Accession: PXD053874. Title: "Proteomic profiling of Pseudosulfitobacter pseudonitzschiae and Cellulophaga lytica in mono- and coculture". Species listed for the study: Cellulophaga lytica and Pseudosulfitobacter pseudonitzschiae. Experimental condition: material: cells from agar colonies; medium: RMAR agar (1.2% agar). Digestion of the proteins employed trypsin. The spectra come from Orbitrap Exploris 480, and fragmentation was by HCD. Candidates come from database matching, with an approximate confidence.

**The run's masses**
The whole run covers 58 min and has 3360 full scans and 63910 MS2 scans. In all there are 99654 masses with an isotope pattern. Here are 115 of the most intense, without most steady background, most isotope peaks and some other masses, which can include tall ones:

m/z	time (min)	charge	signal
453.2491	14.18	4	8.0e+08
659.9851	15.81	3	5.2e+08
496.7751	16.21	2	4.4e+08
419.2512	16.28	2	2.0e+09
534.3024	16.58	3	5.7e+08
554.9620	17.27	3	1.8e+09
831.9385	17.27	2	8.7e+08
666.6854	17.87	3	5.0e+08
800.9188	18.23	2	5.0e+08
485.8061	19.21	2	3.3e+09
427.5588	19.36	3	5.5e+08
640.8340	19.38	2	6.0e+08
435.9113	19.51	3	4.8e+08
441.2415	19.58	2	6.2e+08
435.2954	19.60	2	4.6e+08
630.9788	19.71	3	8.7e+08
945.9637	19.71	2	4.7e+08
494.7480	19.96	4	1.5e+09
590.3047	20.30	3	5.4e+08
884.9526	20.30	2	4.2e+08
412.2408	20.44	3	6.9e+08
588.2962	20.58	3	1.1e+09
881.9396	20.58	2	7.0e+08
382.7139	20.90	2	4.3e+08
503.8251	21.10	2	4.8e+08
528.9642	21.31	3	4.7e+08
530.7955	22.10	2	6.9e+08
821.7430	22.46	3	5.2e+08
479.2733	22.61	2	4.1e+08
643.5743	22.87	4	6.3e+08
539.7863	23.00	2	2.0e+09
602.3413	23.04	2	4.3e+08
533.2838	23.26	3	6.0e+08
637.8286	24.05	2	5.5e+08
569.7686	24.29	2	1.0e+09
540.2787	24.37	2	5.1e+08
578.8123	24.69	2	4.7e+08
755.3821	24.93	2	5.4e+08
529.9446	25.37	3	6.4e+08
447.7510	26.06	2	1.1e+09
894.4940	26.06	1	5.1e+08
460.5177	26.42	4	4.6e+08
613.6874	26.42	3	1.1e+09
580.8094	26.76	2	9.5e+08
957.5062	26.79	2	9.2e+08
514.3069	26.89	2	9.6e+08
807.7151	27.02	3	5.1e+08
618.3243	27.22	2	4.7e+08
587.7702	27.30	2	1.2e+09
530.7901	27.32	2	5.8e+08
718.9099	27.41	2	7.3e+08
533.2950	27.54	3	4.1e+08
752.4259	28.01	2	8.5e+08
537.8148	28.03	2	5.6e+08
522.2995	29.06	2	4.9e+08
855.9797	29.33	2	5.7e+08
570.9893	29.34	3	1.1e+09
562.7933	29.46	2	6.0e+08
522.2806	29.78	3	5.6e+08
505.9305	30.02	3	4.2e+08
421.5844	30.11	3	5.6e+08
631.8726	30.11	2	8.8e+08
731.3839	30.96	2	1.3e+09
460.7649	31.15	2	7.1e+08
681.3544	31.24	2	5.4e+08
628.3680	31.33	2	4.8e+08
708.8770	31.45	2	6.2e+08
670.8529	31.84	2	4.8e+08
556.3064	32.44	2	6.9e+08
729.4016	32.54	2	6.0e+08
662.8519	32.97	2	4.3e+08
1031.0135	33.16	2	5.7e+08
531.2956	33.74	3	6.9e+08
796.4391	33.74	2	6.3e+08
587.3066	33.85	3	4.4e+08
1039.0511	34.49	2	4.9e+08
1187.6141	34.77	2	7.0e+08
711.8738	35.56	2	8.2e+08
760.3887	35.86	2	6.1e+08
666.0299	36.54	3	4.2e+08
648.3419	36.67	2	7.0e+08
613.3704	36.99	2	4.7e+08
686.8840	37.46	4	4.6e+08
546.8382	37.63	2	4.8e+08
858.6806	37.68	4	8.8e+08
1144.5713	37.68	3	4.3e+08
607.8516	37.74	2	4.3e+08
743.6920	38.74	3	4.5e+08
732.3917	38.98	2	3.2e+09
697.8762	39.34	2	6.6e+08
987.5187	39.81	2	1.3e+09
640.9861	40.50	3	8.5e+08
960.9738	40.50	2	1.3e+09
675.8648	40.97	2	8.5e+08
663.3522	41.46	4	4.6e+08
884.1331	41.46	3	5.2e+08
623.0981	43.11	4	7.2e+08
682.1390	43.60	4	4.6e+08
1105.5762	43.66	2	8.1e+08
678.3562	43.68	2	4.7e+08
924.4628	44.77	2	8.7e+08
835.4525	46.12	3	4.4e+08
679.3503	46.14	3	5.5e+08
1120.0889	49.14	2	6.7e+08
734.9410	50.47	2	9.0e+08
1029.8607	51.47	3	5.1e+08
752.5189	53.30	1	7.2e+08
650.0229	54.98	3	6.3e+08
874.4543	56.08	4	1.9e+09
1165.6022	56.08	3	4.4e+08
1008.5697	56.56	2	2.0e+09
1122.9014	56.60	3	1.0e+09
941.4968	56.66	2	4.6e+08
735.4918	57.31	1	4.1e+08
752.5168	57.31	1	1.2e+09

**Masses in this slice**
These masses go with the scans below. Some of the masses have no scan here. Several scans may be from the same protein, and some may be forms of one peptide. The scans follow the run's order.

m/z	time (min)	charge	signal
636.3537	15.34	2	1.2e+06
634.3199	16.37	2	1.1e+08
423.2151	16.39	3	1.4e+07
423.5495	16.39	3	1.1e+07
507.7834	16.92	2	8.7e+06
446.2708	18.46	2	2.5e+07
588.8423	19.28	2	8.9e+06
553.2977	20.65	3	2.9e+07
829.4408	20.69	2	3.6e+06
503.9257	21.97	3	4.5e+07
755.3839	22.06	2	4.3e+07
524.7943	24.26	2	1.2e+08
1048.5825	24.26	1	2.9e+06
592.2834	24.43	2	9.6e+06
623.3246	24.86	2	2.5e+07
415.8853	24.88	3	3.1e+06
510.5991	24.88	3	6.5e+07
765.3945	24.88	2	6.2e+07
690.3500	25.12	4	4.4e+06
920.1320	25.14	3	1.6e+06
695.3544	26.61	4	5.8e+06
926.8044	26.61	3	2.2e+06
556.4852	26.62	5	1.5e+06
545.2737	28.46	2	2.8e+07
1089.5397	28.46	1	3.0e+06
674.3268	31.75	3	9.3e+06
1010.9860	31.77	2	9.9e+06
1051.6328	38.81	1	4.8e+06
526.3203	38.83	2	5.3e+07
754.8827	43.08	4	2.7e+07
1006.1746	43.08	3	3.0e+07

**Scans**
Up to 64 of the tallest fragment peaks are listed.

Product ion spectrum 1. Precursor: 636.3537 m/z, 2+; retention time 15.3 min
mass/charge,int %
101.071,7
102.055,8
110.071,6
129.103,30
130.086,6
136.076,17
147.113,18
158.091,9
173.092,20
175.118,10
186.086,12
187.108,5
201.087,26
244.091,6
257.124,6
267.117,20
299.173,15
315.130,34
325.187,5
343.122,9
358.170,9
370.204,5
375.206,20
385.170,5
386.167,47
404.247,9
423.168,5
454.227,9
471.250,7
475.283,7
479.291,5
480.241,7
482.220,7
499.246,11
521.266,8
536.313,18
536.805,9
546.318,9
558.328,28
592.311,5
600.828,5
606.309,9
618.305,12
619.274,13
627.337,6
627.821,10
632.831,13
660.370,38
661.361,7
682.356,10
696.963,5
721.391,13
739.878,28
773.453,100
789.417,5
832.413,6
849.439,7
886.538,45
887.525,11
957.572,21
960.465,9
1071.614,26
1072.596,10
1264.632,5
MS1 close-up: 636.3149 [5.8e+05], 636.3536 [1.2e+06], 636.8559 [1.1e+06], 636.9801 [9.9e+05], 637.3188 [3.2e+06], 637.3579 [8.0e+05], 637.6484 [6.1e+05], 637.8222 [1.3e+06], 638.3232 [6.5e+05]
Assignments: 147.11 -> y1 +K, 404.25 -> y3 +KE, 475.28 -> y4 +A, 546.32 -> y5 +A, 660.37 -> y6 +N, 773.45 -> y7 +I, 886.54 -> y8 +I, 957.57 -> y9 +A, 479.29 -> y9^2, 1071.61 -> y10 +N, 536.31 -> y10^2, 600.83 -> y11^2 +E, 201.09 -> b2 +AE, 315.13 -> b3 +N, 386.17 -> b4 +A, 499.25 -> b5 +I, 129.10 -> y1-H2O, 130.09 -> y1-NH3, 592.31 -> y11-NH3^2, 482.22 -> b5-NH3, 173.09 -> a2, 358.17 -> a4, 627.34 -> precursor-H2O^2, 158.09 -> internal NA-CO, 186.09 -> internal NA, 244.09 -> internal EN, 257.12 -> internal NAA, 299.17 -> internal NAI, 102.06 -> imm E
Leading candidate: AENAIINAAKEK - 99%

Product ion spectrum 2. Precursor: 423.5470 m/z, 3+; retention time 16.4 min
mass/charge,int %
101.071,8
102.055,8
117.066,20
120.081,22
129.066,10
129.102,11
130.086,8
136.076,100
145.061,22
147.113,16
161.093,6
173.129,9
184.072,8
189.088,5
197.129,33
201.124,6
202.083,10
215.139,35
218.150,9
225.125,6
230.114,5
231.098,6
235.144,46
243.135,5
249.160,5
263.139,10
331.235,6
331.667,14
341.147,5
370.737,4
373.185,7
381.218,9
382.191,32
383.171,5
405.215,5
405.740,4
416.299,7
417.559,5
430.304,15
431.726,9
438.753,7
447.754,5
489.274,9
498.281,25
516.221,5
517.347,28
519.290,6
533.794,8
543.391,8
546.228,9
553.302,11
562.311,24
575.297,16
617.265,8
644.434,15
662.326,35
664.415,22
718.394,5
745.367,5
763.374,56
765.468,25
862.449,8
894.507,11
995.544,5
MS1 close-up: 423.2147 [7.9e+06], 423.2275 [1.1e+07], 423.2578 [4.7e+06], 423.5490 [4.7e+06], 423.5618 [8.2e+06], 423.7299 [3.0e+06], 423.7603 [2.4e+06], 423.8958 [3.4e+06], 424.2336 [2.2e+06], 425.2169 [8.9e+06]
Assignments: 147.11 -> y1 +K, 218.15 -> y2 +A, 381.22 -> y3 +Y, 575.30 -> y5 +GH, 662.33 -> y6 +S, 331.67 -> y6^2, 763.37 -> y7 +T, 382.19 -> y7^2, 862.45 -> y8 +V, 431.73 -> y8^2, 243.14 -> b2 +EL, 129.10 -> y1-H2O, 130.09 -> y1-NH3, 201.12 -> y2-NH3, 745.37 -> y7-H2O, 373.19 -> y7-H2O^2, 225.13 -> b2-H2O, 102.06 -> a1, 215.14 -> a2, 117.07 -> internal SG-CO, 145.06 -> internal SG, 161.09 -> internal TS-CO, 189.09 -> internal TS, 235.14 -> internal YV-CO, 263.14 -> internal YV, 383.17 -> internal TSGH, 136.08 -> imm Y
Leading candidate: ELYVTSGHYAK with an M+1 precursor - 90%

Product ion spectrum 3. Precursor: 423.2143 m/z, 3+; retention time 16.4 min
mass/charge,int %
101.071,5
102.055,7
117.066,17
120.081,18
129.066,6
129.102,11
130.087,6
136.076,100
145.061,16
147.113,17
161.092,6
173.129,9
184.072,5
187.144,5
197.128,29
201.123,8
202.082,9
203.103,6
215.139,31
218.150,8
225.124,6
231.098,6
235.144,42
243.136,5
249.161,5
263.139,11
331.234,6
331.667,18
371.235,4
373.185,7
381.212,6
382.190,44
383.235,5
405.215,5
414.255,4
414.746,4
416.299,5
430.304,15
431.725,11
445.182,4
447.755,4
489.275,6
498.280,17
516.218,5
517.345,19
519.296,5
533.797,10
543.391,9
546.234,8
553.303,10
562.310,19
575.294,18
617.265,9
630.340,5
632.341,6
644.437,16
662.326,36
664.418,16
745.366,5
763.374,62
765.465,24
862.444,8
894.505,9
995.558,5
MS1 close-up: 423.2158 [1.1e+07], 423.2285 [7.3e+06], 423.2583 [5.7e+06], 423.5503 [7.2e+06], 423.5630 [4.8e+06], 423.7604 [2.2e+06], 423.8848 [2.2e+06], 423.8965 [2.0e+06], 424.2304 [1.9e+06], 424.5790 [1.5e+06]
Assignments: 147.11 -> y1 +K, 218.15 -> y2 +A, 381.21 -> y3 +Y, 575.29 -> y5 +GH, 662.33 -> y6 +S, 331.67 -> y6^2, 763.37 -> y7 +T, 382.19 -> y7^2, 862.44 -> y8 +V, 431.73 -> y8^2, 243.14 -> b2 +EL, 129.10 -> y1-H2O, 130.09 -> y1-NH3, 201.12 -> y2-NH3, 745.37 -> y7-H2O, 373.19 -> y7-H2O^2, 225.12 -> b2-H2O, 102.06 -> a1, 215.14 -> a2, 235.14 -> internal YV-CO, 263.14 -> internal YV, 445.18 -> internal SGHY, 136.08 -> imm Y
Leading candidate: ELYVTSGHYAK - 90%
Apparently also in the isolation window: GSGATETFTIRK, 3+, precursor 423.23. Ions: 145.06 -> b2, 202.08 -> b3, 416.30 -> y3, 517.35 -> y4, 664.42 -> y5, 765.47 -> y6, 894.51 -> y7, 995.56 -> y8

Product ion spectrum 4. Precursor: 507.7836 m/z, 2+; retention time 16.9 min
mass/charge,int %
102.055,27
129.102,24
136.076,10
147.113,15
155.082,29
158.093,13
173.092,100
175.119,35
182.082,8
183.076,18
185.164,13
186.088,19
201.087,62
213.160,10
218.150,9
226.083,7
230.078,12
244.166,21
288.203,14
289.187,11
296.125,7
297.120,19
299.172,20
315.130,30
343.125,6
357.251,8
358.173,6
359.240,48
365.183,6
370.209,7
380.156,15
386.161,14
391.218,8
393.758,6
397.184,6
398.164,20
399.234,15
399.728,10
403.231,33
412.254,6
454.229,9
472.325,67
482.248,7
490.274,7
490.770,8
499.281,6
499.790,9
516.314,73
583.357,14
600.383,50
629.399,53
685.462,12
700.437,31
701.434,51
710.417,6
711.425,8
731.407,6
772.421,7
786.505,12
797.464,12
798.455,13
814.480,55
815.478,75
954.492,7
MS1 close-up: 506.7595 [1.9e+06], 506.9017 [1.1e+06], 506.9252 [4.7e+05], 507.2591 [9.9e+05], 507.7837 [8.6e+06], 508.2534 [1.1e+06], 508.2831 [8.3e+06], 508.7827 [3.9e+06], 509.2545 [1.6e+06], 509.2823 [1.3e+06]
Against scan 1, the neutral mass is about 257.14 Da lighter. The peaks in common include scan 1's b2, b3 and y1. Moved by the same mass: scan 1's y5 to 289.19 (y3 here), y6 to 403.23 (y4 here), y7 to 516.31 (y5 here), y8 to 629.40 (y6 here), y9 to 700.44 (y7 here).
Assignments: 147.11 -> y1 +K, 218.15 -> y2 +A, 289.19 -> y3 +A, 403.23 -> y4 +N, 516.31 -> y5 +I, 629.40 -> y6 +I, 700.44 -> y7 +A, 814.48 -> y8 +N, 201.09 -> b2 +AE, 315.13 -> b3 +N, 129.10 -> y1-H2O, 399.23 -> y8-NH3^2, 183.08 -> b2-H2O, 297.12 -> b3-H2O, 173.09 -> a2, 158.09 -> internal NA-CO, 186.09 -> internal NA, 299.17 -> internal NAI, 370.21 -> internal INAA, 412.25 -> internal NAII, 102.06 -> imm E
Leading candidate: AENAIINAAK - 99%
Apparently also in the isolation window: EANTQLAIR, 2+, precursor 508.28. Ions: 175.12 -> y1, 288.20 -> y2, 359.24 -> y3, 472.33 -> y4, 600.38 -> y5, 701.43 -> y6, 815.48 -> y7

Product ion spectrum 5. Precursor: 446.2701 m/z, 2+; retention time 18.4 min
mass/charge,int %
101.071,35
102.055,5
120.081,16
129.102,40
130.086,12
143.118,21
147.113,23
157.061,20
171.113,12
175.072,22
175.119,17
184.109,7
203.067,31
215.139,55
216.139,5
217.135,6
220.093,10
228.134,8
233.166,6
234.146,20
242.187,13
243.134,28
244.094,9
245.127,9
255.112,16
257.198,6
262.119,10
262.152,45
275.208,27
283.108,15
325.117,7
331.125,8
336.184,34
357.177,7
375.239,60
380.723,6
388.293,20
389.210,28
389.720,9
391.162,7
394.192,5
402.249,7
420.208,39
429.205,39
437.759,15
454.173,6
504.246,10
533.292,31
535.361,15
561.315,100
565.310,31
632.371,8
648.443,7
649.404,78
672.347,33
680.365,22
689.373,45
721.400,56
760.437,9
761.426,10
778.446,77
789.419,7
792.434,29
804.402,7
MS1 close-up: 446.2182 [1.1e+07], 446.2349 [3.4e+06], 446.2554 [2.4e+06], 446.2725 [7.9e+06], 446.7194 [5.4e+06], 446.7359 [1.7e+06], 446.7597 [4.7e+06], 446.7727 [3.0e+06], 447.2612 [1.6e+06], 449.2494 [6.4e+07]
Assignments: 147.11 -> y1 +K, 275.21 -> y2 +K, 388.29 -> y3 +L, 535.36 -> y4 +F, 649.40 -> y5 +N, 778.45 -> y6 +E, 243.13 -> b2 +LE, 357.18 -> b3 +N, 504.25 -> b4 +F, 129.10 -> y1-H2O, 130.09 -> y1-NH3, 257.20 -> y2-H2O, 632.37 -> y5-NH3, 760.44 -> y6-H2O, 761.43 -> y6-NH3, 380.72 -> y6-H2O^2, 215.14 -> a2, 437.76 -> precursor-NH3^2, 391.16 -> internal ENF, 102.06 -> imm E, 120.08 -> imm F
Leading candidate: LENFLKK - 99%
Apparently also in the isolation window: SDQWISR, 2+, precursor 446.22. Ions: 175.12 -> y1, 203.07 -> b2, 262.15 -> y2, 331.13 -> b3, 561.32 -> y4, 689.37 -> y5, 804.40 -> y6

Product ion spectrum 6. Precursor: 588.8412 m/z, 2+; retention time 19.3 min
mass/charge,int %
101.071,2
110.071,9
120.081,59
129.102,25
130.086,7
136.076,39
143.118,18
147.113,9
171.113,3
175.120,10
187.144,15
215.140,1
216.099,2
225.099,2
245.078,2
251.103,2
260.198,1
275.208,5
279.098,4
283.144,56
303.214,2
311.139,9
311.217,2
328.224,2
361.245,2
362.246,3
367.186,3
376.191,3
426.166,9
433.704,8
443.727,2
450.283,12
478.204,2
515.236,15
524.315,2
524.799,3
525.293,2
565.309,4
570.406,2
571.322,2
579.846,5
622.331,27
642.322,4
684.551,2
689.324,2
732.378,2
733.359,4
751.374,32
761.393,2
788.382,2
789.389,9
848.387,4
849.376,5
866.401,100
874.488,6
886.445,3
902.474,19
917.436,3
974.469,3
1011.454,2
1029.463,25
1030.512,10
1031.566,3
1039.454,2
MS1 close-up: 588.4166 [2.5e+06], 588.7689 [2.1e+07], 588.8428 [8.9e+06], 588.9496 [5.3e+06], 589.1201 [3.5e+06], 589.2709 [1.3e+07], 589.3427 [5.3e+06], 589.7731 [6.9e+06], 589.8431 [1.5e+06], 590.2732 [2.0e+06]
Against scan 5, this peptide measures about 285.14 Da heavier. The peaks in common include that scan's y1 and y2. Moved by the same mass: that scan's b3 to 642.32 (b5 here), b4 to 789.39 (b6 here).
Assignments: 147.11 -> y1 +K, 275.21 -> y2 +K, 524.32 -> y8^2, 642.32 -> b5, 789.39 -> b6 +F, 902.47 -> b7 +L, 129.10 -> y1-H2O, 130.09 -> y1-NH3, 761.39 -> a6, 120.08 -> imm F
Leading candidate: ERLENFLKK - 65%
Apparently also in the isolation window: FYDEGDFKR, 2+, precursor 588.77. Ions: 175.12 -> y1, 303.21 -> y2, 311.14 -> b2, 426.17 -> b3, 450.28 -> y3, 565.31 -> y4, 622.33 -> y5, 751.37 -> y6, 866.40 -> y7, 1029.46 -> y8

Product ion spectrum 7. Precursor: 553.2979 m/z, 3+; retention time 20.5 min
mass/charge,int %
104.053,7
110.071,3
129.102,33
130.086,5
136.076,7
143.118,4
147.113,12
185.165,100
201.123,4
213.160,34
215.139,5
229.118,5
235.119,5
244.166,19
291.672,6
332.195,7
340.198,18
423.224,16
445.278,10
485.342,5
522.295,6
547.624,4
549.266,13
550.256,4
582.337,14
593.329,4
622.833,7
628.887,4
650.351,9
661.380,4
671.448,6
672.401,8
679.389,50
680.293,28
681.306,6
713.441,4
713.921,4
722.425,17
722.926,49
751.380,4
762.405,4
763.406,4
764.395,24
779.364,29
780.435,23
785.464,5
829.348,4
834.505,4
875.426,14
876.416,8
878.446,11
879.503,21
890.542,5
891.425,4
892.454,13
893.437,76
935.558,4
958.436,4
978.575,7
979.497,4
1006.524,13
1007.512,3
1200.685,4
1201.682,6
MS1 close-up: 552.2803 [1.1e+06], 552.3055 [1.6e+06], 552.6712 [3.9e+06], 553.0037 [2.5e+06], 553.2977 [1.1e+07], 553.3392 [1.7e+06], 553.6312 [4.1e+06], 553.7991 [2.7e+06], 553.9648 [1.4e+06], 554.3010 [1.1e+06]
Assignments: 147.11 -> y1 +K, 332.20 -> y3 +GQ, 445.28 -> y4 +I, 582.34 -> y5 +H, 291.67 -> y5^2, 679.39 -> y6 +P, 340.20 -> y6^2, 780.44 -> y7 +T, 879.50 -> y8 +V, 978.58 -> y9 +V, 549.27 -> b5, 878.45 -> b8 +MVV, 979.50 -> b9 +T, 129.10 -> y1-H2O, 130.09 -> y1-NH3, 763.41 -> y7-NH3, 547.62 -> precursor-NH3^3, 104.05 -> imm M, 110.07 -> imm H, 136.08 -> imm Y
Leading candidate: KAGYEMVVTPHIGQK - 99%

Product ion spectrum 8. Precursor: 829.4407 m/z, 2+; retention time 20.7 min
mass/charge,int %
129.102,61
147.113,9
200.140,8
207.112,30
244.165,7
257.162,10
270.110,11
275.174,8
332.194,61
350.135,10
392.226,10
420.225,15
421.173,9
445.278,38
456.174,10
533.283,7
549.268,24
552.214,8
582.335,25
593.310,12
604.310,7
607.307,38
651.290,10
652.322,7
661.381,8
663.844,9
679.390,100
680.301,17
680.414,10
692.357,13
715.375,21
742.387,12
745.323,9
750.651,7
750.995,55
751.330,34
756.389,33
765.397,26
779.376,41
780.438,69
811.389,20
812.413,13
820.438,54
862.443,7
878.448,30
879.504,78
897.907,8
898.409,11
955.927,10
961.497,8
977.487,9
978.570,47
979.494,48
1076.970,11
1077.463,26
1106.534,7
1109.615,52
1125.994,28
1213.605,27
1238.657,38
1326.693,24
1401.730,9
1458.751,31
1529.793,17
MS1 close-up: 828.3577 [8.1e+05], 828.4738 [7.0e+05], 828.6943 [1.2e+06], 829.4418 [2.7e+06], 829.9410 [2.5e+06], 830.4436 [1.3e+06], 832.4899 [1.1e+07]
Same neutral mass as scan 7, in a different charge state and at about the same time. Shared peaks include that scan's y1, y3, y4, y5, y6, y7, y8 and y9.
Assignments: 147.11 -> y1 +K, 275.17 -> y2 +Q, 332.19 -> y3 +G, 445.28 -> y4 +I, 582.34 -> y5 +H, 679.39 -> y6 +P, 780.44 -> y7 +T, 879.50 -> y8 +V, 978.57 -> y9 +V, 1109.62 -> y10 +M, 1238.66 -> y11 +E, 1401.73 -> y12 +Y, 1458.75 -> y13 +G, 1529.79 -> y14 +A, 765.40 -> y14^2, 200.14 -> b2 +KA, 257.16 -> b3 +G, 420.23 -> b4 +Y, 549.27 -> b5 +E, 680.30 -> b6 +M, 779.38 -> b7 +V, 878.45 -> b8 +V, 979.49 -> b9 +T, 1213.61 -> b11 +PH, 607.31 -> b11^2, 1326.69 -> b12 +I, 663.84 -> b12^2, 692.36 -> b13^2 +G, 756.39 -> b14^2 +Q, 129.10 -> y1-H2O, 820.44 -> precursor-H2O^2, 350.14 -> internal GYE, 421.17 -> internal AGYE, 533.28 -> internal PHIGQ
Leading candidate: KAGYEMVVTPHIGQK - 99%

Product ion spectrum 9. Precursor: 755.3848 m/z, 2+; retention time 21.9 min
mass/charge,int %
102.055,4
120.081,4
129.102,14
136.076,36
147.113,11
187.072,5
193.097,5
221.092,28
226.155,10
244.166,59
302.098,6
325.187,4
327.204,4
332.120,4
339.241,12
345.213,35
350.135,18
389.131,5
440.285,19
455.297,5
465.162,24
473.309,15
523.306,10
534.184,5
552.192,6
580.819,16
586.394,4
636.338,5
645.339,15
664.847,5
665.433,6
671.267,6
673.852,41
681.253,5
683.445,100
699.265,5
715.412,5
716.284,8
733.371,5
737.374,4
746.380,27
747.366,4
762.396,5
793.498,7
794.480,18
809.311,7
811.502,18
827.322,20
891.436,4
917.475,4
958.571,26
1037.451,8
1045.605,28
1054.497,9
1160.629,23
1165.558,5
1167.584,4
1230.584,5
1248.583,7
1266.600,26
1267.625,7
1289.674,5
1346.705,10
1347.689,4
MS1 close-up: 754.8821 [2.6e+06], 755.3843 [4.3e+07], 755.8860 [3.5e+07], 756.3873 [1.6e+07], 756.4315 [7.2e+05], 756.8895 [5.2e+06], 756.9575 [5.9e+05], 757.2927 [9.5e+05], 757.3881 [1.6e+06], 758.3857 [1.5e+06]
Assignments: 147.11 -> y1 +K, 244.17 -> y2 +P, 345.21 -> y3 +T, 473.31 -> y4 +K, 586.39 -> y5 +I, 683.45 -> y6 +P, 811.50 -> y7 +Q, 958.57 -> y8 +F, 1045.61 -> y9 +S, 523.31 -> y9^2, 1160.63 -> y10 +D, 580.82 -> y10^2, 1289.67 -> y11 +E, 645.34 -> y11^2, 1346.71 -> y12 +G, 673.85 -> y12^2, 221.09 -> b2 +YG, 350.14 -> b3 +E, 465.16 -> b4 +D, 552.19 -> b5 +S, 699.27 -> b6 +F, 827.32 -> b7 +Q, 1037.45 -> b9 +PI, 1165.56 -> b10 +K, 1266.60 -> b11 +T, 129.10 -> y1-H2O, 226.16 -> y2-H2O, 327.20 -> y3-H2O, 455.30 -> y4-H2O, 665.43 -> y6-H2O, 793.50 -> y7-H2O, 794.48 -> y7-NH3, 636.34 -> y11-H2O^2, 664.85 -> y12-H2O^2, 534.18 -> b5-H2O, 681.25 -> b6-H2O, 809.31 -> b7-H2O, 1248.58 -> b11-H2O, 193.10 -> a2, 671.27 -> a6, 746.38 -> precursor-H2O^2, 187.07 -> internal GE, 302.10 -> internal GED, 339.24 -> internal PIK, 389.13 -> internal GEDS, 440.29 -> internal PIKT, 102.06 -> imm E, 120.08 -> imm F, 136.08 -> imm Y
Leading candidate: YGEDSFQPIKTPK - 99%

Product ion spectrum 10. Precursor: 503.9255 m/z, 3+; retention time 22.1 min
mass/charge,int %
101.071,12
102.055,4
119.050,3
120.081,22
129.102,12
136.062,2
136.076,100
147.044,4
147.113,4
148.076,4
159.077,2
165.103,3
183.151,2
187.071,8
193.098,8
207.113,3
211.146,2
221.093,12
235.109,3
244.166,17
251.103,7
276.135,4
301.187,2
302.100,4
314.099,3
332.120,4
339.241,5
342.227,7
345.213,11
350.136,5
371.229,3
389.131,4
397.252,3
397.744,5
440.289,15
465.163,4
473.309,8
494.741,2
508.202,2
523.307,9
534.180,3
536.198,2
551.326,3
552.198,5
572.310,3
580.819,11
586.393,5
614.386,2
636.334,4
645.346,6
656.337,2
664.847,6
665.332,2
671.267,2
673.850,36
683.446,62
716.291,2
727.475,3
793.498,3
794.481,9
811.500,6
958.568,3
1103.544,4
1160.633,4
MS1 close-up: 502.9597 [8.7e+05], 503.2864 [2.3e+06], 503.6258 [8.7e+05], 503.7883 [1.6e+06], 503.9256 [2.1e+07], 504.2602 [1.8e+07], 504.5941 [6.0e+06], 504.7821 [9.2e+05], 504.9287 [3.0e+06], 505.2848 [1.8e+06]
Same neutral mass as scan 9, at another charge and at about the same time. Recurring here: scan 9's y6, y7, y8, y9^2, y10, y10^2, y11^2 and y12^2.
Assignments: 147.11 -> y1 +K, 244.17 -> y2 +P, 345.21 -> y3 +T, 473.31 -> y4 +K, 586.39 -> y5 +I, 683.45 -> y6 +P, 342.23 -> y6^2, 811.50 -> y7 +Q, 958.57 -> y8 +F, 523.31 -> y9^2 +S, 1160.63 -> y10 +D, 580.82 -> y10^2, 645.35 -> y11^2 +E, 673.85 -> y12^2 +G, 221.09 -> b2 +YG, 350.14 -> b3 +E, 465.16 -> b4 +D, 552.20 -> b5 +S, 129.10 -> y1-H2O, 793.50 -> y7-H2O, 794.48 -> y7-NH3, 397.25 -> y7-H2O^2, 397.74 -> y7-NH3^2, 572.31 -> y10-NH3^2, 636.33 -> y11-H2O^2, 664.85 -> y12-H2O^2, 534.18 -> b5-H2O, 193.10 -> a2, 159.08 -> internal GE-CO, 183.15 -> internal PI-CO, 187.07 -> internal GE, 207.11 -> internal SF-CO, 211.15 -> internal PI, 235.11 -> internal SF, 276.14 -> internal FQ, 302.10 -> internal GED, 339.24 -> internal PIK, 389.13 -> internal GEDS, 440.29 -> internal PIKT, 101.07 -> imm Q, 102.06 -> imm E, 120.08 -> imm F, 136.08 -> imm Y
Leading candidate: YGEDSFQPIKTPK - 99%

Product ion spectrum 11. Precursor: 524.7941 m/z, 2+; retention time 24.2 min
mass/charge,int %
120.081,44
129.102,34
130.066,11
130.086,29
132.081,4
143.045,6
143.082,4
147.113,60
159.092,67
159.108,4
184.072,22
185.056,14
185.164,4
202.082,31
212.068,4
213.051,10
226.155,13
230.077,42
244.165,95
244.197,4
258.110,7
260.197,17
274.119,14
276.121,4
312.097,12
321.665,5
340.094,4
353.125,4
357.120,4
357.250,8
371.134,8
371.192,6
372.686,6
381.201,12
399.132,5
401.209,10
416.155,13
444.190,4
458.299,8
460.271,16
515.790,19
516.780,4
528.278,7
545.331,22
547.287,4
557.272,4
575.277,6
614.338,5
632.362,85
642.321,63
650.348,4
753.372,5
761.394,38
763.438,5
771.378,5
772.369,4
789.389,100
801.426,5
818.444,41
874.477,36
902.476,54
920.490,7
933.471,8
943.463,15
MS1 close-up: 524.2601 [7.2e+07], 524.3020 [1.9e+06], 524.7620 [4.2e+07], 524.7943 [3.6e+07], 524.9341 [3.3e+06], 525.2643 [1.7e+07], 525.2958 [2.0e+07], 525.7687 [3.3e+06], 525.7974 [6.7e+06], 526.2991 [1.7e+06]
Assignments: 147.11 -> y1 +K, 260.20 -> y2 +L, 650.35 -> y5 +ENF, 763.44 -> y6 +L, 460.27 -> y7^2 +R, 528.28 -> b4, 642.32 -> b5 +N, 321.67 -> b5^2, 789.39 -> b6 +F, 902.48 -> b7 +L, 129.10 -> y1-H2O, 130.09 -> y1-NH3, 771.38 -> b6-H2O, 772.37 -> b6-NH3, 761.39 -> a6, 874.48 -> a7, 515.79 -> precursor-H2O^2, 120.08 -> imm F
Leading candidate: ERLENFLK - 99%
Apparently also in the isolation window: NDWSSTLPK, 2+, precursor 524.26. Ions: 230.08 -> b2, 244.17 -> y2, 357.25 -> y3, 416.16 -> b3, 458.30 -> y4, 545.33 -> y5, 632.36 -> y6, 818.44 -> y7, 933.47 -> y8

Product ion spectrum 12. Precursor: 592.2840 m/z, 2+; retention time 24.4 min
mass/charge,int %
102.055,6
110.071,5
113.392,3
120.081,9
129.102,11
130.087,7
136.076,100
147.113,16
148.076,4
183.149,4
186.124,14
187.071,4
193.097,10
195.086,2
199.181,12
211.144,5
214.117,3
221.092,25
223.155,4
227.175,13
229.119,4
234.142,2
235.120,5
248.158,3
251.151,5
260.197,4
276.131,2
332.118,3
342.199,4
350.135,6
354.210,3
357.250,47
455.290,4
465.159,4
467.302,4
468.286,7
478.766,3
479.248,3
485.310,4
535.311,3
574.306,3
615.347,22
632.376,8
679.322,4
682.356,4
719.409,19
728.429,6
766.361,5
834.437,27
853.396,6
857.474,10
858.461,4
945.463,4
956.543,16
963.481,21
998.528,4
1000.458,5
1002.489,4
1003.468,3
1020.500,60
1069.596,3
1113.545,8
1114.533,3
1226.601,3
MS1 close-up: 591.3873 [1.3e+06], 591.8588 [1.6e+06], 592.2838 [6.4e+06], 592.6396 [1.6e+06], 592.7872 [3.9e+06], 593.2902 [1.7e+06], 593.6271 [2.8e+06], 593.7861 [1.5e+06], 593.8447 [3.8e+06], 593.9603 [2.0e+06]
Compared with scan 10, the neutral mass is about 326.20 Da lighter. Shared peaks include that scan's b2, b3, b4 and y1. Shifted by that mass: that scan's y5 to 260.20 (y2 here), y6 to 357.25 (y3 here), y7 to 485.31 (y4 here), y8 to 632.38 (y5 here), y10 to 834.44 (y7 here).
Assignments: 147.11 -> y1 +K, 260.20 -> y2 +I, 357.25 -> y3 +P, 485.31 -> y4 +Q, 632.38 -> y5 +F, 719.41 -> y6 +S, 834.44 -> y7 +D, 963.48 -> y8 +E, 1020.50 -> y9 +G, 221.09 -> b2 +YG, 350.14 -> b3 +E, 465.16 -> b4 +D, 129.10 -> y1-H2O, 130.09 -> y1-NH3, 468.29 -> y4-NH3, 615.35 -> y5-NH3, 945.46 -> y8-H2O, 1002.49 -> y9-H2O, 1003.47 -> y9-NH3, 193.10 -> a2, 183.15 -> internal PI-CO, 187.07 -> internal GE, 211.14 -> internal PI, 102.06 -> imm E, 120.08 -> imm F, 136.08 -> imm Y
Leading candidate: YGEDSFQPIK - 99%
Apparently also in the isolation window: ILVELPGAKDK, 2+, precursor 591.86. Ions: 227.18 -> b2, 455.29 -> b4, 728.43 -> y7, 857.47 -> y8, 956.54 -> y9

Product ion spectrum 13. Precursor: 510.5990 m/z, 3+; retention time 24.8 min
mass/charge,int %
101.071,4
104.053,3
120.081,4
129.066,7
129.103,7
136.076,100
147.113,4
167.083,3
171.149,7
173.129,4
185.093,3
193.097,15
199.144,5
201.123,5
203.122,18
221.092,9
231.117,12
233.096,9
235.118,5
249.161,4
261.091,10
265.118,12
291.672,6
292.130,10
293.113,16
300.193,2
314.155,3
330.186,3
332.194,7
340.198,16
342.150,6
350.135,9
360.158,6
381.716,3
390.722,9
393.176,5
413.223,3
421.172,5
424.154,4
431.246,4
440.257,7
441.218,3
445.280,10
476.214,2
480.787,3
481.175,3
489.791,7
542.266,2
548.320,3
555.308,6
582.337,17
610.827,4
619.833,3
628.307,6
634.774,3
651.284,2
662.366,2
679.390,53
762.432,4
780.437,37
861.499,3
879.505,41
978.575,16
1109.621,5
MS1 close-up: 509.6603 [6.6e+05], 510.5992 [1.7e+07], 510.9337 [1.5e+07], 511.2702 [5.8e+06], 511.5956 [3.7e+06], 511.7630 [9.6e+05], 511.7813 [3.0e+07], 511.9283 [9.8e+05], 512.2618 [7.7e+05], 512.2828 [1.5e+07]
Relative to scan 8, this peptide measures about 128.09 Da lighter. Recurring here: scan 8's y3, y4, y5, y6, y7, y8, y9 and y10. Shifted by that mass, divided by the ion's charge: scan 8's b3 to 129.07 (b2 here), b4 to 292.13 (b3 here), b5 to 421.17 (b4 here), b7 to 651.28 (b6 here), b13^2 to 628.31 (b12^2 here).
Assignments: 147.11 -> y1 +K, 332.19 -> y3 +GQ, 445.28 -> y4 +I, 582.34 -> y5 +H, 291.67 -> y5^2, 679.39 -> y6 +P, 340.20 -> y6^2, 780.44 -> y7 +T, 390.72 -> y7^2, 879.51 -> y8 +V, 440.26 -> y8^2, 978.58 -> y9 +V, 489.79 -> y9^2, 1109.62 -> y10 +M, 555.31 -> y10^2, 619.83 -> y11^2 +E, 129.07 -> b2 +AG, 292.13 -> b3 +Y, 421.17 -> b4 +E, 651.28 -> b6 +MV, 628.31 -> b12^2, 129.10 -> y1-H2O, 662.37 -> y6-NH3, 762.43 -> y7-H2O, 381.72 -> y7-H2O^2, 861.50 -> y8-H2O, 480.79 -> y9-H2O^2, 610.83 -> y11-H2O^2, 101.07 -> a2, 393.18 -> a4, 171.15 -> internal VV-CO, 173.13 -> internal VT-CO, 193.10 -> internal GY-CO, 199.14 -> internal VV, 201.12 -> internal VT, 203.12 -> internal MV-CO, 221.09 -> internal GY, 231.12 -> internal MV, 233.10 -> internal EM-CO, 235.12 -> internal PH, 261.09 -> internal EM, 265.12 -> internal YE-CO, 293.11 -> internal YE, 300.19 -> internal VVT, 330.19 -> internal MVV, 342.15 -> internal EMV-H2O, 350.14 -> internal GYE, 360.16 -> internal EMV, 424.15 -> internal YEM, 481.18 -> internal GYEM, 104.05 -> imm M, 136.08 -> imm Y
Leading candidate: AGYEMVVTPHIGQK - 99%

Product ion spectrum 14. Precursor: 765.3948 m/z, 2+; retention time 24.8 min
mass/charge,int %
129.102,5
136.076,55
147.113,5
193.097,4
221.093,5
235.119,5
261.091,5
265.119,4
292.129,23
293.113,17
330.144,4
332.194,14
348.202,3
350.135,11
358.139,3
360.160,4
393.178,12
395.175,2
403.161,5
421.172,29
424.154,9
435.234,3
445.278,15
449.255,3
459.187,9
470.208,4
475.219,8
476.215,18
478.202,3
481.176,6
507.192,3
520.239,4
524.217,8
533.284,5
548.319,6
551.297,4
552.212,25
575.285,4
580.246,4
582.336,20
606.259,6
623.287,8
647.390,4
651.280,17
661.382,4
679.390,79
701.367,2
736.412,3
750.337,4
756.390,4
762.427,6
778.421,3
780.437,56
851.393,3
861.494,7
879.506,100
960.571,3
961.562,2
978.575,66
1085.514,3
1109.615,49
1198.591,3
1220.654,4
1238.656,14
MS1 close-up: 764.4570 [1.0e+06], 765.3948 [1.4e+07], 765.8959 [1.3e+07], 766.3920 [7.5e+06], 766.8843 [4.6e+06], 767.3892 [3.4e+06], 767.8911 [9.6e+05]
Same neutral mass as scan 13, in a different charge state and at about the same time. Recurring here: that scan's y3, y4, y5, y6, y7, y8, y9 and y10.
Assignments: 147.11 -> y1 +K, 332.19 -> y3 +GQ, 445.28 -> y4 +I, 582.34 -> y5 +H, 679.39 -> y6 +P, 780.44 -> y7 +T, 879.51 -> y8 +V, 978.58 -> y9 +V, 1109.62 -> y10 +M, 1238.66 -> y11 +E, 701.37 -> y12^2 +Y, 292.13 -> b3 +AGY, 421.17 -> b4 +E, 552.21 -> b5 +M, 651.28 -> b6 +V, 851.39 -> b8 +VT, 1085.51 -> b10 +PH, 1198.59 -> b11 +I, 129.10 -> y1-H2O, 762.43 -> y7-H2O, 861.49 -> y8-H2O, 960.57 -> y9-H2O, 1220.65 -> y11-H2O, 403.16 -> b4-H2O, 393.18 -> a4, 524.22 -> a5, 623.29 -> a6, 756.39 -> precursor-H2O^2, 193.10 -> internal GY-CO, 221.09 -> internal GY, 235.12 -> internal PH, 261.09 -> internal EM, 265.12 -> internal YE-CO, 293.11 -> internal YE, 348.20 -> internal PHI, 350.14 -> internal GYE, 360.16 -> internal EMV, 424.15 -> internal YEM, 435.23 -> internal VTPH, 449.26 -> internal TPHI, 481.18 -> internal GYEM, 533.28 -> internal PHIGQ, 136.08 -> imm Y
Leading candidate: AGYEMVVTPHIGQK - 99%

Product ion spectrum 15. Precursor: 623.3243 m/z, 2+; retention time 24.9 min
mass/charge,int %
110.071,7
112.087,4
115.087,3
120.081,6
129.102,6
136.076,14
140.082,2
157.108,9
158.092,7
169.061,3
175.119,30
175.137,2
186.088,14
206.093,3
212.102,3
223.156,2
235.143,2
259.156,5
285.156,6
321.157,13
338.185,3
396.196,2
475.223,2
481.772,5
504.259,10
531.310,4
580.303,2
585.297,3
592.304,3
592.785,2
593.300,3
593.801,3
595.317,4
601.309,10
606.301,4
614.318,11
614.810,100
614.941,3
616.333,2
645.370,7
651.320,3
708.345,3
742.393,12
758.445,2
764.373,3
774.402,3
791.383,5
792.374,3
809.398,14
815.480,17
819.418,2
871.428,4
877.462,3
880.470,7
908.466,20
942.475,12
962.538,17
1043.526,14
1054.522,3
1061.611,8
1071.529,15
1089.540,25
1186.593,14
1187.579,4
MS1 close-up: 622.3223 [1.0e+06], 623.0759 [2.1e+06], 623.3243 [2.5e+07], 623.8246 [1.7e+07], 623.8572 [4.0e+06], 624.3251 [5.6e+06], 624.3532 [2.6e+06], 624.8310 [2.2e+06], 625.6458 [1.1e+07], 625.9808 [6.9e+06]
Assignments: 175.12 -> y1 +R, 338.19 -> y2 +Y, 595.32 -> y5 +GTV, 742.39 -> y6 +F, 871.43 -> y7 +E, 942.48 -> y8 +A, 1089.54 -> y9 +F, 504.26 -> b4, 651.32 -> b5 +F, 708.35 -> b6 +G, 809.40 -> b7 +T, 908.47 -> b8 +V, 1071.53 -> b9 +Y, 157.11 -> y1-H2O, 158.09 -> y1-NH3, 321.16 -> y2-NH3, 791.38 -> b7-H2O, 792.37 -> b7-NH3, 396.20 -> b7-H2O^2, 880.47 -> a8, 614.32 -> precursor-H2O^2, 614.81 -> precursor-NH3^2, 112.09 -> imm R-NH3, 120.08 -> imm F, 136.08 -> imm Y
Leading candidate: RFAEFGTVYR - 99%

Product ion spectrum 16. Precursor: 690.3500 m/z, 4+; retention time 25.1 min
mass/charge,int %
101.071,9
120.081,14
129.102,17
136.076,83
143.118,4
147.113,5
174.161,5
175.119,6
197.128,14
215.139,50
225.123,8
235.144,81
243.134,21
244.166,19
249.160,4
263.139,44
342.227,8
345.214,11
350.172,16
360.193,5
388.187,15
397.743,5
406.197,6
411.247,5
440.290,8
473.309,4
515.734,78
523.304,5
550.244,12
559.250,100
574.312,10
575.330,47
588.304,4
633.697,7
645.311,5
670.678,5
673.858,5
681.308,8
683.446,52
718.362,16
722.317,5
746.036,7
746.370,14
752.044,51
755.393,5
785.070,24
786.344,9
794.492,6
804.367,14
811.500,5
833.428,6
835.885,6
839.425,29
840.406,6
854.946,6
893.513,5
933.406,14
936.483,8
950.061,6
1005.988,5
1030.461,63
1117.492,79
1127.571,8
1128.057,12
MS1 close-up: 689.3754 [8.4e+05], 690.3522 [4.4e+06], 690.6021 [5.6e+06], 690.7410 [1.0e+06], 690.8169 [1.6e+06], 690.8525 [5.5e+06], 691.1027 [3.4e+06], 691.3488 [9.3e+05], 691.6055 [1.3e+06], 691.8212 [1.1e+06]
Relative to scan 9, the neutral mass is about 1248.62 Da heavier. Shared peaks include that scan's y1, y2, y3, y4, y6, y7, y9^2 and y12^2.
Assignments: 147.11 -> y1 +K, 244.17 -> y2 +P, 345.21 -> y3 +T, 473.31 -> y4 +K, 683.45 -> y6 +PI, 342.23 -> y6^2, 811.50 -> y7 +Q, 523.30 -> y9^2 +SF, 673.86 -> y12^2 +GED, 755.39 -> y13^2 +Y, 854.95 -> y15^2 +AK, 936.48 -> y16^2 +Y, 718.36 -> y19^3 +SGH, 1127.57 -> y20^2 +T, 752.04 -> y20^3, 785.07 -> y21^3 +V, 839.43 -> y22^3 +Y, 243.13 -> b2 +EL, 406.20 -> b3 +Y, 129.10 -> y1-H2O, 397.74 -> y7-NH3^2, 746.37 -> y13-H2O^2, 225.12 -> b2-H2O, 388.19 -> b3-H2O, 588.30 -> b5-H2O, 215.14 -> a2, 235.14 -> internal YV-CO, 263.14 -> internal YV, 440.29 -> internal PIKT, 101.07 -> imm Q, 120.08 -> imm F, 136.08 -> imm Y
Leading candidate: ELYVTSGHYAKYGEDSFQPIKTPK - 99%

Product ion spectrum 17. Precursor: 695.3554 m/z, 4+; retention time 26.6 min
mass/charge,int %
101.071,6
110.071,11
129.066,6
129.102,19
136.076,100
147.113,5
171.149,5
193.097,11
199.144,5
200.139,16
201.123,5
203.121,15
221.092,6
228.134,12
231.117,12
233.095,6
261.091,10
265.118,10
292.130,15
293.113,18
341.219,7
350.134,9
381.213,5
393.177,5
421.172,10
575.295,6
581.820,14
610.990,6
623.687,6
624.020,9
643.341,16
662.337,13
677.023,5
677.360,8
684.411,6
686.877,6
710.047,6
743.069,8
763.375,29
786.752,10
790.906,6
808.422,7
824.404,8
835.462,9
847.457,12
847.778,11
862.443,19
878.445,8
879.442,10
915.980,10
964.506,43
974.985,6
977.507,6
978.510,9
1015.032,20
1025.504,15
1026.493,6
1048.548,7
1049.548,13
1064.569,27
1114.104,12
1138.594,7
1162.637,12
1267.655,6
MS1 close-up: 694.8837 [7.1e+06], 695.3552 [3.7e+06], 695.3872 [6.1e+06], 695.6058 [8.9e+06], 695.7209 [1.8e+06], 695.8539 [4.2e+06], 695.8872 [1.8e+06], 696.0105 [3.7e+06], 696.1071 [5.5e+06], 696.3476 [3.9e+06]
Compared with scan 13, this peptide measures about 1248.62 Da heavier. The peaks in common include scan 13's b2, b3, b4 and y1. Moved by the same mass, divided by the ion's charge: that scan's y5^2 to 915.98 (y16^2 here), y6^2 to 964.51 (y17^2 here), y7^2 to 1015.03 (y18^2 here), y8^2 to 1064.57 (y19^2 here), y9^2 to 1114.10 (y20^2 here).
Assignments: 147.11 -> y1 +K, 381.21 -> y3 +YA, 575.30 -> y5 +GH, 763.38 -> y7 +TS, 862.44 -> y8 +V, 1025.50 -> y9 +Y, 1138.59 -> y10 +L, 790.91 -> y14^2, 847.46 -> y15^2 +I, 915.98 -> y16^2 +H, 610.99 -> y16^3, 964.51 -> y17^2 +P, 643.34 -> y17^3, 1015.03 -> y18^2 +T, 677.02 -> y18^3, 1064.57 -> y19^2 +V, 710.05 -> y19^3, 1114.10 -> y20^2 +V, 743.07 -> y20^3, 786.75 -> y21^3 +M, 129.07 -> b2 +AG, 292.13 -> b3 +Y, 421.17 -> b4 +E, 129.10 -> y1-H2O, 200.14 -> y2-H2O, 201.12 -> y2-NH3, 101.07 -> a2, 393.18 -> a4, 171.15 -> internal VV-CO, 193.10 -> internal GY-CO, 199.14 -> internal VV, 203.12 -> internal MV-CO, 221.09 -> internal GY, 231.12 -> internal MV, 233.10 -> internal EM-CO, 261.09 -> internal EM, 265.12 -> internal YE-CO, 293.11 -> internal YE, 350.13 -> internal GYE, 110.07 -> imm H, 136.08 -> imm Y, 677.36 -> y18^3 M+1
Leading candidate: AGYEMVVTPHIGQKELYVTSGHYAK - 99%
Apparently also in the isolation window: NILAVTKEDVMR, 2+, precursor 694.88. Ions: 228.13 -> b2, 341.22 -> b3, 878.45 -> y7, 977.51 -> y8, 1048.55 -> y9

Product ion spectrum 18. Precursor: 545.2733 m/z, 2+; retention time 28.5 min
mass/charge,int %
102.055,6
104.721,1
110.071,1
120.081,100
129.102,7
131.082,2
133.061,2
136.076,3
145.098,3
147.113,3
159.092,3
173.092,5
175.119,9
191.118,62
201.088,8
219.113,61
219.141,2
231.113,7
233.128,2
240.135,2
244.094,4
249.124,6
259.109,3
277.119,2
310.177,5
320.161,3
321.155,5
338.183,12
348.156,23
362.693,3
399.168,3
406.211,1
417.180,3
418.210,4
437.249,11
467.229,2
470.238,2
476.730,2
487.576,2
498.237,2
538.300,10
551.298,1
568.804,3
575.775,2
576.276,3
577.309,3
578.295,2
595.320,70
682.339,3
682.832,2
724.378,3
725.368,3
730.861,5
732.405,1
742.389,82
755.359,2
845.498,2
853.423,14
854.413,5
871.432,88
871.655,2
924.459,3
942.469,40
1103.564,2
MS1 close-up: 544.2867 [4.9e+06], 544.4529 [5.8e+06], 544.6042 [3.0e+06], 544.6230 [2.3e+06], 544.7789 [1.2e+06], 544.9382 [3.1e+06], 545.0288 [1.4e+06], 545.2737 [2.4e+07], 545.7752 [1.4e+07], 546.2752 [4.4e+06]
Relative to scan 15, the neutral mass is about 156.10 Da lighter. The peaks in common include that scan's y1, y2, y5, y6, y7 and y8. Shifted by that mass: scan 15's b4 to 348.16 (b3 here).
Assignments: 175.12 -> y1 +R, 338.18 -> y2 +Y, 437.25 -> y3 +V, 538.30 -> y4 +T, 595.32 -> y5 +G, 742.39 -> y6 +F, 871.43 -> y7 +E, 942.47 -> y8 +A, 219.11 -> b2 +FA, 348.16 -> b3 +E, 321.16 -> y2-NH3, 577.31 -> y5-H2O, 578.30 -> y5-NH3, 724.38 -> y6-H2O, 725.37 -> y6-NH3, 362.69 -> y6-H2O^2, 853.42 -> y7-H2O, 854.41 -> y7-NH3, 924.46 -> y8-H2O, 191.12 -> a2, 320.16 -> a3, 173.09 -> internal AE-CO, 201.09 -> internal AE, 249.12 -> internal EF-CO, 259.11 -> internal EF-H2O, 277.12 -> internal EF, 102.06 -> imm E, 120.08 -> imm F, 136.08 -> imm Y
Leading candidate: FAEFGTVYR - 99%

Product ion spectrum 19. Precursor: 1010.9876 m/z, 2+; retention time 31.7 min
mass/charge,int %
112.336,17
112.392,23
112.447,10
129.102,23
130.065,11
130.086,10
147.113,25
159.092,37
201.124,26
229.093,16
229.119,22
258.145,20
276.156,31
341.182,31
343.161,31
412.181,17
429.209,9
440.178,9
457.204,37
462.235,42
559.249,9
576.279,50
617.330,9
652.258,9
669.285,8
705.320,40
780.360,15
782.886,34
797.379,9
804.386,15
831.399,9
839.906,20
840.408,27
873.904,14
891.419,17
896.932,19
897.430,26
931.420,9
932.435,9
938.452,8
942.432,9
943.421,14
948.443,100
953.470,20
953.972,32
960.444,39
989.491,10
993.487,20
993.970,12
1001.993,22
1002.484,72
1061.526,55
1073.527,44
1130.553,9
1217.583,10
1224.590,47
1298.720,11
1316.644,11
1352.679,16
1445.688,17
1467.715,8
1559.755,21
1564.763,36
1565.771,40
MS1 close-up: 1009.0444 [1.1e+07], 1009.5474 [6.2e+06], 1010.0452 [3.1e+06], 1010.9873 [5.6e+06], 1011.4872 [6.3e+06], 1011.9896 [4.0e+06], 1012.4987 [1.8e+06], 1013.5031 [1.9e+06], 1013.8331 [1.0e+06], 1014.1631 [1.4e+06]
Assignments: 147.11 -> y1 +K, 276.16 -> y2 +E, 462.24 -> y3 +W, 576.28 -> y4 +N, 705.32 -> y5 +E, 804.39 -> y6 +V, 891.42 -> y7 +S, 948.44 -> y8 +G, 1061.53 -> y9 +I, 1224.59 -> y10 +Y, 1352.68 -> y11 +K, 1467.72 -> y12 +D, 1564.76 -> y13 +P, 782.89 -> y13^2, 839.91 -> y14^2 +N, 896.93 -> y15^2 +N, 953.47 -> y16^2 +L, 229.12 -> b2 +DL, 343.16 -> b3 +N, 457.20 -> b4 +N, 669.29 -> b6 +PD, 797.38 -> b7 +K, 960.44 -> b8 +Y, 1073.53 -> b9 +I, 1130.55 -> b10 +G, 1217.58 -> b11 +S, 1316.64 -> b12 +V, 1445.69 -> b13 +E, 129.10 -> y1-H2O, 130.09 -> y1-NH3, 258.15 -> y2-H2O, 559.25 -> y4-NH3, 931.42 -> y8-NH3, 831.40 -> y14-NH3^2, 440.18 -> b4-NH3, 652.26 -> b6-NH3, 942.43 -> b8-H2O, 943.42 -> b8-NH3, 201.12 -> a2, 429.21 -> a4, 229.09 -> internal NN, 341.18 -> internal PDK, 617.33 -> internal PDKYI, 159.09 -> imm W, 840.41 -> y14^2 M+1, 897.43 -> y15^2 M+1, 953.97 -> y16^2 M+1, 1565.77 -> y13 M+1
Leading candidate: DLNNPDKYIGSVENWEK - 99%

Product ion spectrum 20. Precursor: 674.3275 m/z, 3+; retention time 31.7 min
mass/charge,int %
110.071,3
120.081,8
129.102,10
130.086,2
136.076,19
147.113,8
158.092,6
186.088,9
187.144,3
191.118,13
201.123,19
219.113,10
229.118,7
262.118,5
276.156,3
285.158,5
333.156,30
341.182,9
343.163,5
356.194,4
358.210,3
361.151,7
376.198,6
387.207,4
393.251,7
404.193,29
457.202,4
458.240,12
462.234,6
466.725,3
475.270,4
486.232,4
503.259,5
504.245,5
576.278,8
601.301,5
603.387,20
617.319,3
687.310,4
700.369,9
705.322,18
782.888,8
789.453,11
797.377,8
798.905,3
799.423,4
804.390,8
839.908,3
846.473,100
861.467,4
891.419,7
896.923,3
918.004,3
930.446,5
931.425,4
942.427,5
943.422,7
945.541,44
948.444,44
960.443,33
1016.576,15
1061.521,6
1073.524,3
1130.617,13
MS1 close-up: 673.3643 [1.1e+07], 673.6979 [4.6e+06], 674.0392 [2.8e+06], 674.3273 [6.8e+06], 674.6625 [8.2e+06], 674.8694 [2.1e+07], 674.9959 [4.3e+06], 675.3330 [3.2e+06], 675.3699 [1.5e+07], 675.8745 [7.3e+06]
The same neutral mass as scan 19, at another charge and at about the same time. The peaks in common include that scan's y5, y6, y7, y8, y9, y13^2, y14^2 and y15^2.
Assignments: 147.11 -> y1 +K, 276.16 -> y2 +E, 462.23 -> y3 +W, 576.28 -> y4 +N, 705.32 -> y5 +E, 804.39 -> y6 +V, 891.42 -> y7 +S, 948.44 -> y8 +G, 1061.52 -> y9 +I, 782.89 -> y13^2, 839.91 -> y14^2 +N, 896.92 -> y15^2 +N, 229.12 -> b2 +DL, 343.16 -> b3 +N, 457.20 -> b4 +N, 797.38 -> b7 +PDK, 960.44 -> b8 +Y, 1073.52 -> b9 +I, 129.10 -> y1-H2O, 130.09 -> y1-NH3, 687.31 -> y5-H2O, 931.43 -> y8-NH3, 942.43 -> b8-H2O, 943.42 -> b8-NH3, 201.12 -> a2, 341.18 -> internal PDK, 504.25 -> internal PDKY, 136.08 -> imm Y
Leading candidate: DLNNPDKYIGSVENWEK - 99%
Apparently also in the isolation window: AFNAVGGEPIFVK, 2+, precursor 674.87. Ions: 219.11 -> b2, 333.16 -> b3, 393.25 -> y3, 404.19 -> b4, 503.26 -> b5, 603.39 -> y5, 789.45 -> y7, 846.47 -> y8, 945.54 -> y9, 1016.58 -> y10, 1130.62 -> y11

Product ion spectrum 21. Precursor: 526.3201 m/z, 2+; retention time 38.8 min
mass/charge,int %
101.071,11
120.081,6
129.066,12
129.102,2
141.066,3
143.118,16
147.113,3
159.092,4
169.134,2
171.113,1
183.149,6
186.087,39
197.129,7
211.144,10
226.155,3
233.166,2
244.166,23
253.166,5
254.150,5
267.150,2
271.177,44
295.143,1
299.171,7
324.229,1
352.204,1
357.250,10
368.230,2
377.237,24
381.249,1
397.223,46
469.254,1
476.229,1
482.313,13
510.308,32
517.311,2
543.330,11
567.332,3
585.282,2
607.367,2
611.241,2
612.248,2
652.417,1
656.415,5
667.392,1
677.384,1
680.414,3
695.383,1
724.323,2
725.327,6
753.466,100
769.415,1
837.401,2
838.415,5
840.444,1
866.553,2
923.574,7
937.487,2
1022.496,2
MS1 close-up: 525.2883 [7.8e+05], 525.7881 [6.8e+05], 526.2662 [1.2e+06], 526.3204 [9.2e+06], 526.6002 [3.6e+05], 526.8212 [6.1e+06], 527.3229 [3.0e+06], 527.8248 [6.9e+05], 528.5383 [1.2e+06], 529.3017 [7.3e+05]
Assignments: 147.11 -> y1 +K, 244.17 -> y2 +P, 357.25 -> y3 +L, 543.33 -> y4 +W, 656.42 -> y5 +L, 753.47 -> y6 +P, 377.24 -> y6^2, 866.55 -> y7 +L, 923.57 -> y8 +G, 129.07 -> b2 +GA, 186.09 -> b3 +G, 299.17 -> b4 +L, 695.38 -> b7 +PLW, 129.10 -> y1-H2O, 226.16 -> y2-H2O, 677.38 -> b7-H2O, 101.07 -> a2, 271.18 -> a4, 667.39 -> a7, 517.31 -> precursor-H2O^2, 143.12 -> internal GL-CO, 171.11 -> internal GL, 183.15 -> internal LP-CO, 211.14 -> internal LP, 324.23 -> internal LPL, 381.25 -> internal GLPL, 397.22 -> internal PLW, 510.31 -> internal LPLW, 159.09 -> imm W
Leading candidate: GAGLPLWLPK - 99%

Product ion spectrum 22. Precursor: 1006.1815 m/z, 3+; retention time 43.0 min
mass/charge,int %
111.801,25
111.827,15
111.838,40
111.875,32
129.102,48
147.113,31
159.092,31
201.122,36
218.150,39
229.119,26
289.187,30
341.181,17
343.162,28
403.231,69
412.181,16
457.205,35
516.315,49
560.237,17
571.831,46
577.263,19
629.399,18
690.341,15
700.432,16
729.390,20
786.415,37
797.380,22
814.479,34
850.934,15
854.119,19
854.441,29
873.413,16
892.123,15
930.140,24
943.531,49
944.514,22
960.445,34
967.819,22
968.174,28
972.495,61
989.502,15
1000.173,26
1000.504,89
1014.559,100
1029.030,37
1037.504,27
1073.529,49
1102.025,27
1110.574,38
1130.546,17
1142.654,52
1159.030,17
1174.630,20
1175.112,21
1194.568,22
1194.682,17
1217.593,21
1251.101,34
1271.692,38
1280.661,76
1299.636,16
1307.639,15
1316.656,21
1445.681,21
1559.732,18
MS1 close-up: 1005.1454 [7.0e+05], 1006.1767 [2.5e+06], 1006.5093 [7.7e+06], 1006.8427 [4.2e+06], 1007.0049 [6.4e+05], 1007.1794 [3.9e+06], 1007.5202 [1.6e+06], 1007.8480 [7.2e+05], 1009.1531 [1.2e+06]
Compared with scan 20, this peptide measures about 995.56 Da heavier. The peaks in common include that scan's b2, b3, b4, b7, b8, b9 and y1. Shifted by that mass, divided by the ion's charge: scan 20's y2 to 1271.69 (y12 here), y13^2 to 1280.66 (y23^2 here).
Assignments: 147.11 -> y1 +K, 218.15 -> y2 +A, 289.19 -> y3 +A, 403.23 -> y4 +N, 516.32 -> y5 +I, 629.40 -> y6 +I, 700.43 -> y7 +A, 814.48 -> y8 +N, 943.53 -> y9 +E, 1014.56 -> y10 +A, 1142.65 -> y11 +K, 571.83 -> y11^2, 1271.69 -> y12 +E, 729.39 -> y13^2 +W, 786.42 -> y14^2 +N, 850.93 -> y15^2 +E, 972.50 -> y18^2 +GSV, 1029.03 -> y19^2 +I, 1110.57 -> y20^2 +Y, 1174.63 -> y21^2 +K, 1280.66 -> y23^2 +PD, 892.12 -> y24^3 +N, 930.14 -> y25^3 +N, 229.12 -> b2 +DL, 343.16 -> b3 +N, 457.21 -> b4 +N, 797.38 -> b7 +PDK, 960.45 -> b8 +Y, 1073.53 -> b9 +I, 1130.55 -> b10 +G, 1217.59 -> b11 +S, 1316.66 -> b12 +V, 1445.68 -> b13 +E, 1559.73 -> b14 +N, 873.41 -> b15^2 +W, 1037.50 -> b18^2 +EKA, 1102.03 -> b19^2 +E, 1159.03 -> b20^2 +N, 1194.57 -> b21^2 +A, 1251.10 -> b22^2 +I, 1307.64 -> b23^2 +I, 129.10 -> y1-H2O, 1299.64 -> b12-NH3, 201.12 -> a2, 1000.17 -> precursor-H2O^3, 1000.50 -> precursor-NH3^3, 341.18 -> internal PDK, 159.09 -> imm W
Leading candidate: DLNNPDKYIGSVENWEKAENAIINAAK - 90%

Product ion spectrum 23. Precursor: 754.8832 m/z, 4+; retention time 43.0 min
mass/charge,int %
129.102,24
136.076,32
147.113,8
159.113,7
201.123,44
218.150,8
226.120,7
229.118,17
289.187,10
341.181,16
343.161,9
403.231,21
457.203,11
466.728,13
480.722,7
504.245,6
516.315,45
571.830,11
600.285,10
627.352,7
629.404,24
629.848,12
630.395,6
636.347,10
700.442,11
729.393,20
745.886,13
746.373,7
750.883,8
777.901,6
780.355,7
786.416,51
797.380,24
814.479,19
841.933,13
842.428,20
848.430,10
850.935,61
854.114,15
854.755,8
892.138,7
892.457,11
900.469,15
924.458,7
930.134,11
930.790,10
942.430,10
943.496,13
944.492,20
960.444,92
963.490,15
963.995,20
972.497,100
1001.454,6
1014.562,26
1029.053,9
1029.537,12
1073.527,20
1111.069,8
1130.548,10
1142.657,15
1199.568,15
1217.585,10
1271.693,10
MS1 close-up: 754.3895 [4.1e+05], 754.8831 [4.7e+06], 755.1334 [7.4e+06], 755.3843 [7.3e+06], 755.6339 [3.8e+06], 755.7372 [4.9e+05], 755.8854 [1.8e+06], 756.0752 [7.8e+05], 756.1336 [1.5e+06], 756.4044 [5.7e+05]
The same neutral mass as scan 22, in a different charge state and at about the same time. Shared peaks include that scan's y11^2, y12, y13^2, y14^2, y15^2, y18^2, y19^2 and y25^3.
Assignments: 147.11 -> y1 +K, 218.15 -> y2 +A, 289.19 -> y3 +A, 403.23 -> y4 +N, 516.32 -> y5 +I, 629.40 -> y6 +I, 700.44 -> y7 +A, 814.48 -> y8 +N, 1014.56 -> y10 +AE, 1142.66 -> y11 +K, 571.83 -> y11^2, 1271.69 -> y12 +E, 636.35 -> y12^2, 729.39 -> y13^2 +W, 786.42 -> y14^2 +N, 850.94 -> y15^2 +E, 900.47 -> y16^2 +V, 972.50 -> y18^2 +GS, 1029.05 -> y19^2 +I, 854.11 -> y23^3, 930.13 -> y25^3 +NN, 229.12 -> b2 +DL, 343.16 -> b3 +N, 457.20 -> b4 +N, 797.38 -> b7 +PDK, 960.44 -> b8 +Y, 480.72 -> b8^2, 1073.53 -> b9 +I, 1130.55 -> b10 +G, 1217.59 -> b11 +S, 129.10 -> y1-H2O, 627.35 -> y12-H2O^2, 777.90 -> y14-NH3^2, 841.93 -> y15-H2O^2, 842.43 -> y15-NH3^2, 963.49 -> y18-H2O^2, 964.00 -> y18-NH3^2, 942.43 -> b8-H2O, 1199.57 -> b11-H2O, 600.29 -> b11-H2O^2, 201.12 -> a2, 341.18 -> internal PDK, 504.25 -> internal PDKY, 136.08 -> imm Y
Leading candidate: DLNNPDKYIGSVENWEKAENAIINAAK - 99%

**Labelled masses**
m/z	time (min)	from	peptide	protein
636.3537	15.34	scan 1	AENAIINAAKEK	thrS
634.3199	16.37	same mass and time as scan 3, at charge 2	ELYVTSGHYAK	thrS
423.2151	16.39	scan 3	ELYVTSGHYAK	thrS
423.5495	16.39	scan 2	ELYVTSGHYAK with an M+1 precursor	thrS
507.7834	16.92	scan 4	AENAIINAAK	thrS
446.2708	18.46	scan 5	LENFLKK	thrS
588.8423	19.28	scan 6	ERLENFLKK (uncertain)	thrS, if the peptide is right
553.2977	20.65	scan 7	KAGYEMVVTPHIGQK	thrS
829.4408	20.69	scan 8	KAGYEMVVTPHIGQK	thrS
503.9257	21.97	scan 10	YGEDSFQPIKTPK	thrS
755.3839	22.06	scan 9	YGEDSFQPIKTPK	thrS
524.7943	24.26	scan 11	ERLENFLK	thrS
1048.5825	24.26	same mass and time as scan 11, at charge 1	ERLENFLK	thrS
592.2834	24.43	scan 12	YGEDSFQPIK	thrS
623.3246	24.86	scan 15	RFAEFGTVYR	thrS
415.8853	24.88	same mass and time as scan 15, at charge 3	RFAEFGTVYR	thrS
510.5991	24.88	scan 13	AGYEMVVTPHIGQK	thrS
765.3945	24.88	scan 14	AGYEMVVTPHIGQK	thrS
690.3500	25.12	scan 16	ELYVTSGHYAKYGEDSFQPIKTPK	thrS
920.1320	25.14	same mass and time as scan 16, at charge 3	ELYVTSGHYAKYGEDSFQPIKTPK	thrS
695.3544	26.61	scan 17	AGYEMVVTPHIGQKELYVTSGHYAK	thrS
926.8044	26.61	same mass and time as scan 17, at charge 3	AGYEMVVTPHIGQKELYVTSGHYAK	thrS
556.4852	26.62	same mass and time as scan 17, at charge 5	AGYEMVVTPHIGQKELYVTSGHYAK	thrS
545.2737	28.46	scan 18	FAEFGTVYR	thrS
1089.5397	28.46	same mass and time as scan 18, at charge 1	FAEFGTVYR	thrS
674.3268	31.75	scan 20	DLNNPDKYIGSVENWEK	thrS
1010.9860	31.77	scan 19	DLNNPDKYIGSVENWEK	thrS
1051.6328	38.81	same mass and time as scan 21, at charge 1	GAGLPLWLPK	thrS
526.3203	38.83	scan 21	GAGLPLWLPK	thrS
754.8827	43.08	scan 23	DLNNPDKYIGSVENWEKAENAIINAAK	thrS
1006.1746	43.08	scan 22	DLNNPDKYIGSVENWEKAENAIINAAK	thrS

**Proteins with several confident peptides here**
- Scans 1, 2, 3, 4, 5, 7, 8, 9, 10, 11, 12, 13, 14, 15, 16, 17, 18, 19, 20, 21, 22 and 23: 16 peptides of Threonine--tRNA ligase (thrS, F0RHF8). These scans cover residues 261-270, 276-284, 288-326, 358-367 and 428-456 of its 647 residues. Scan 6 may belong here too.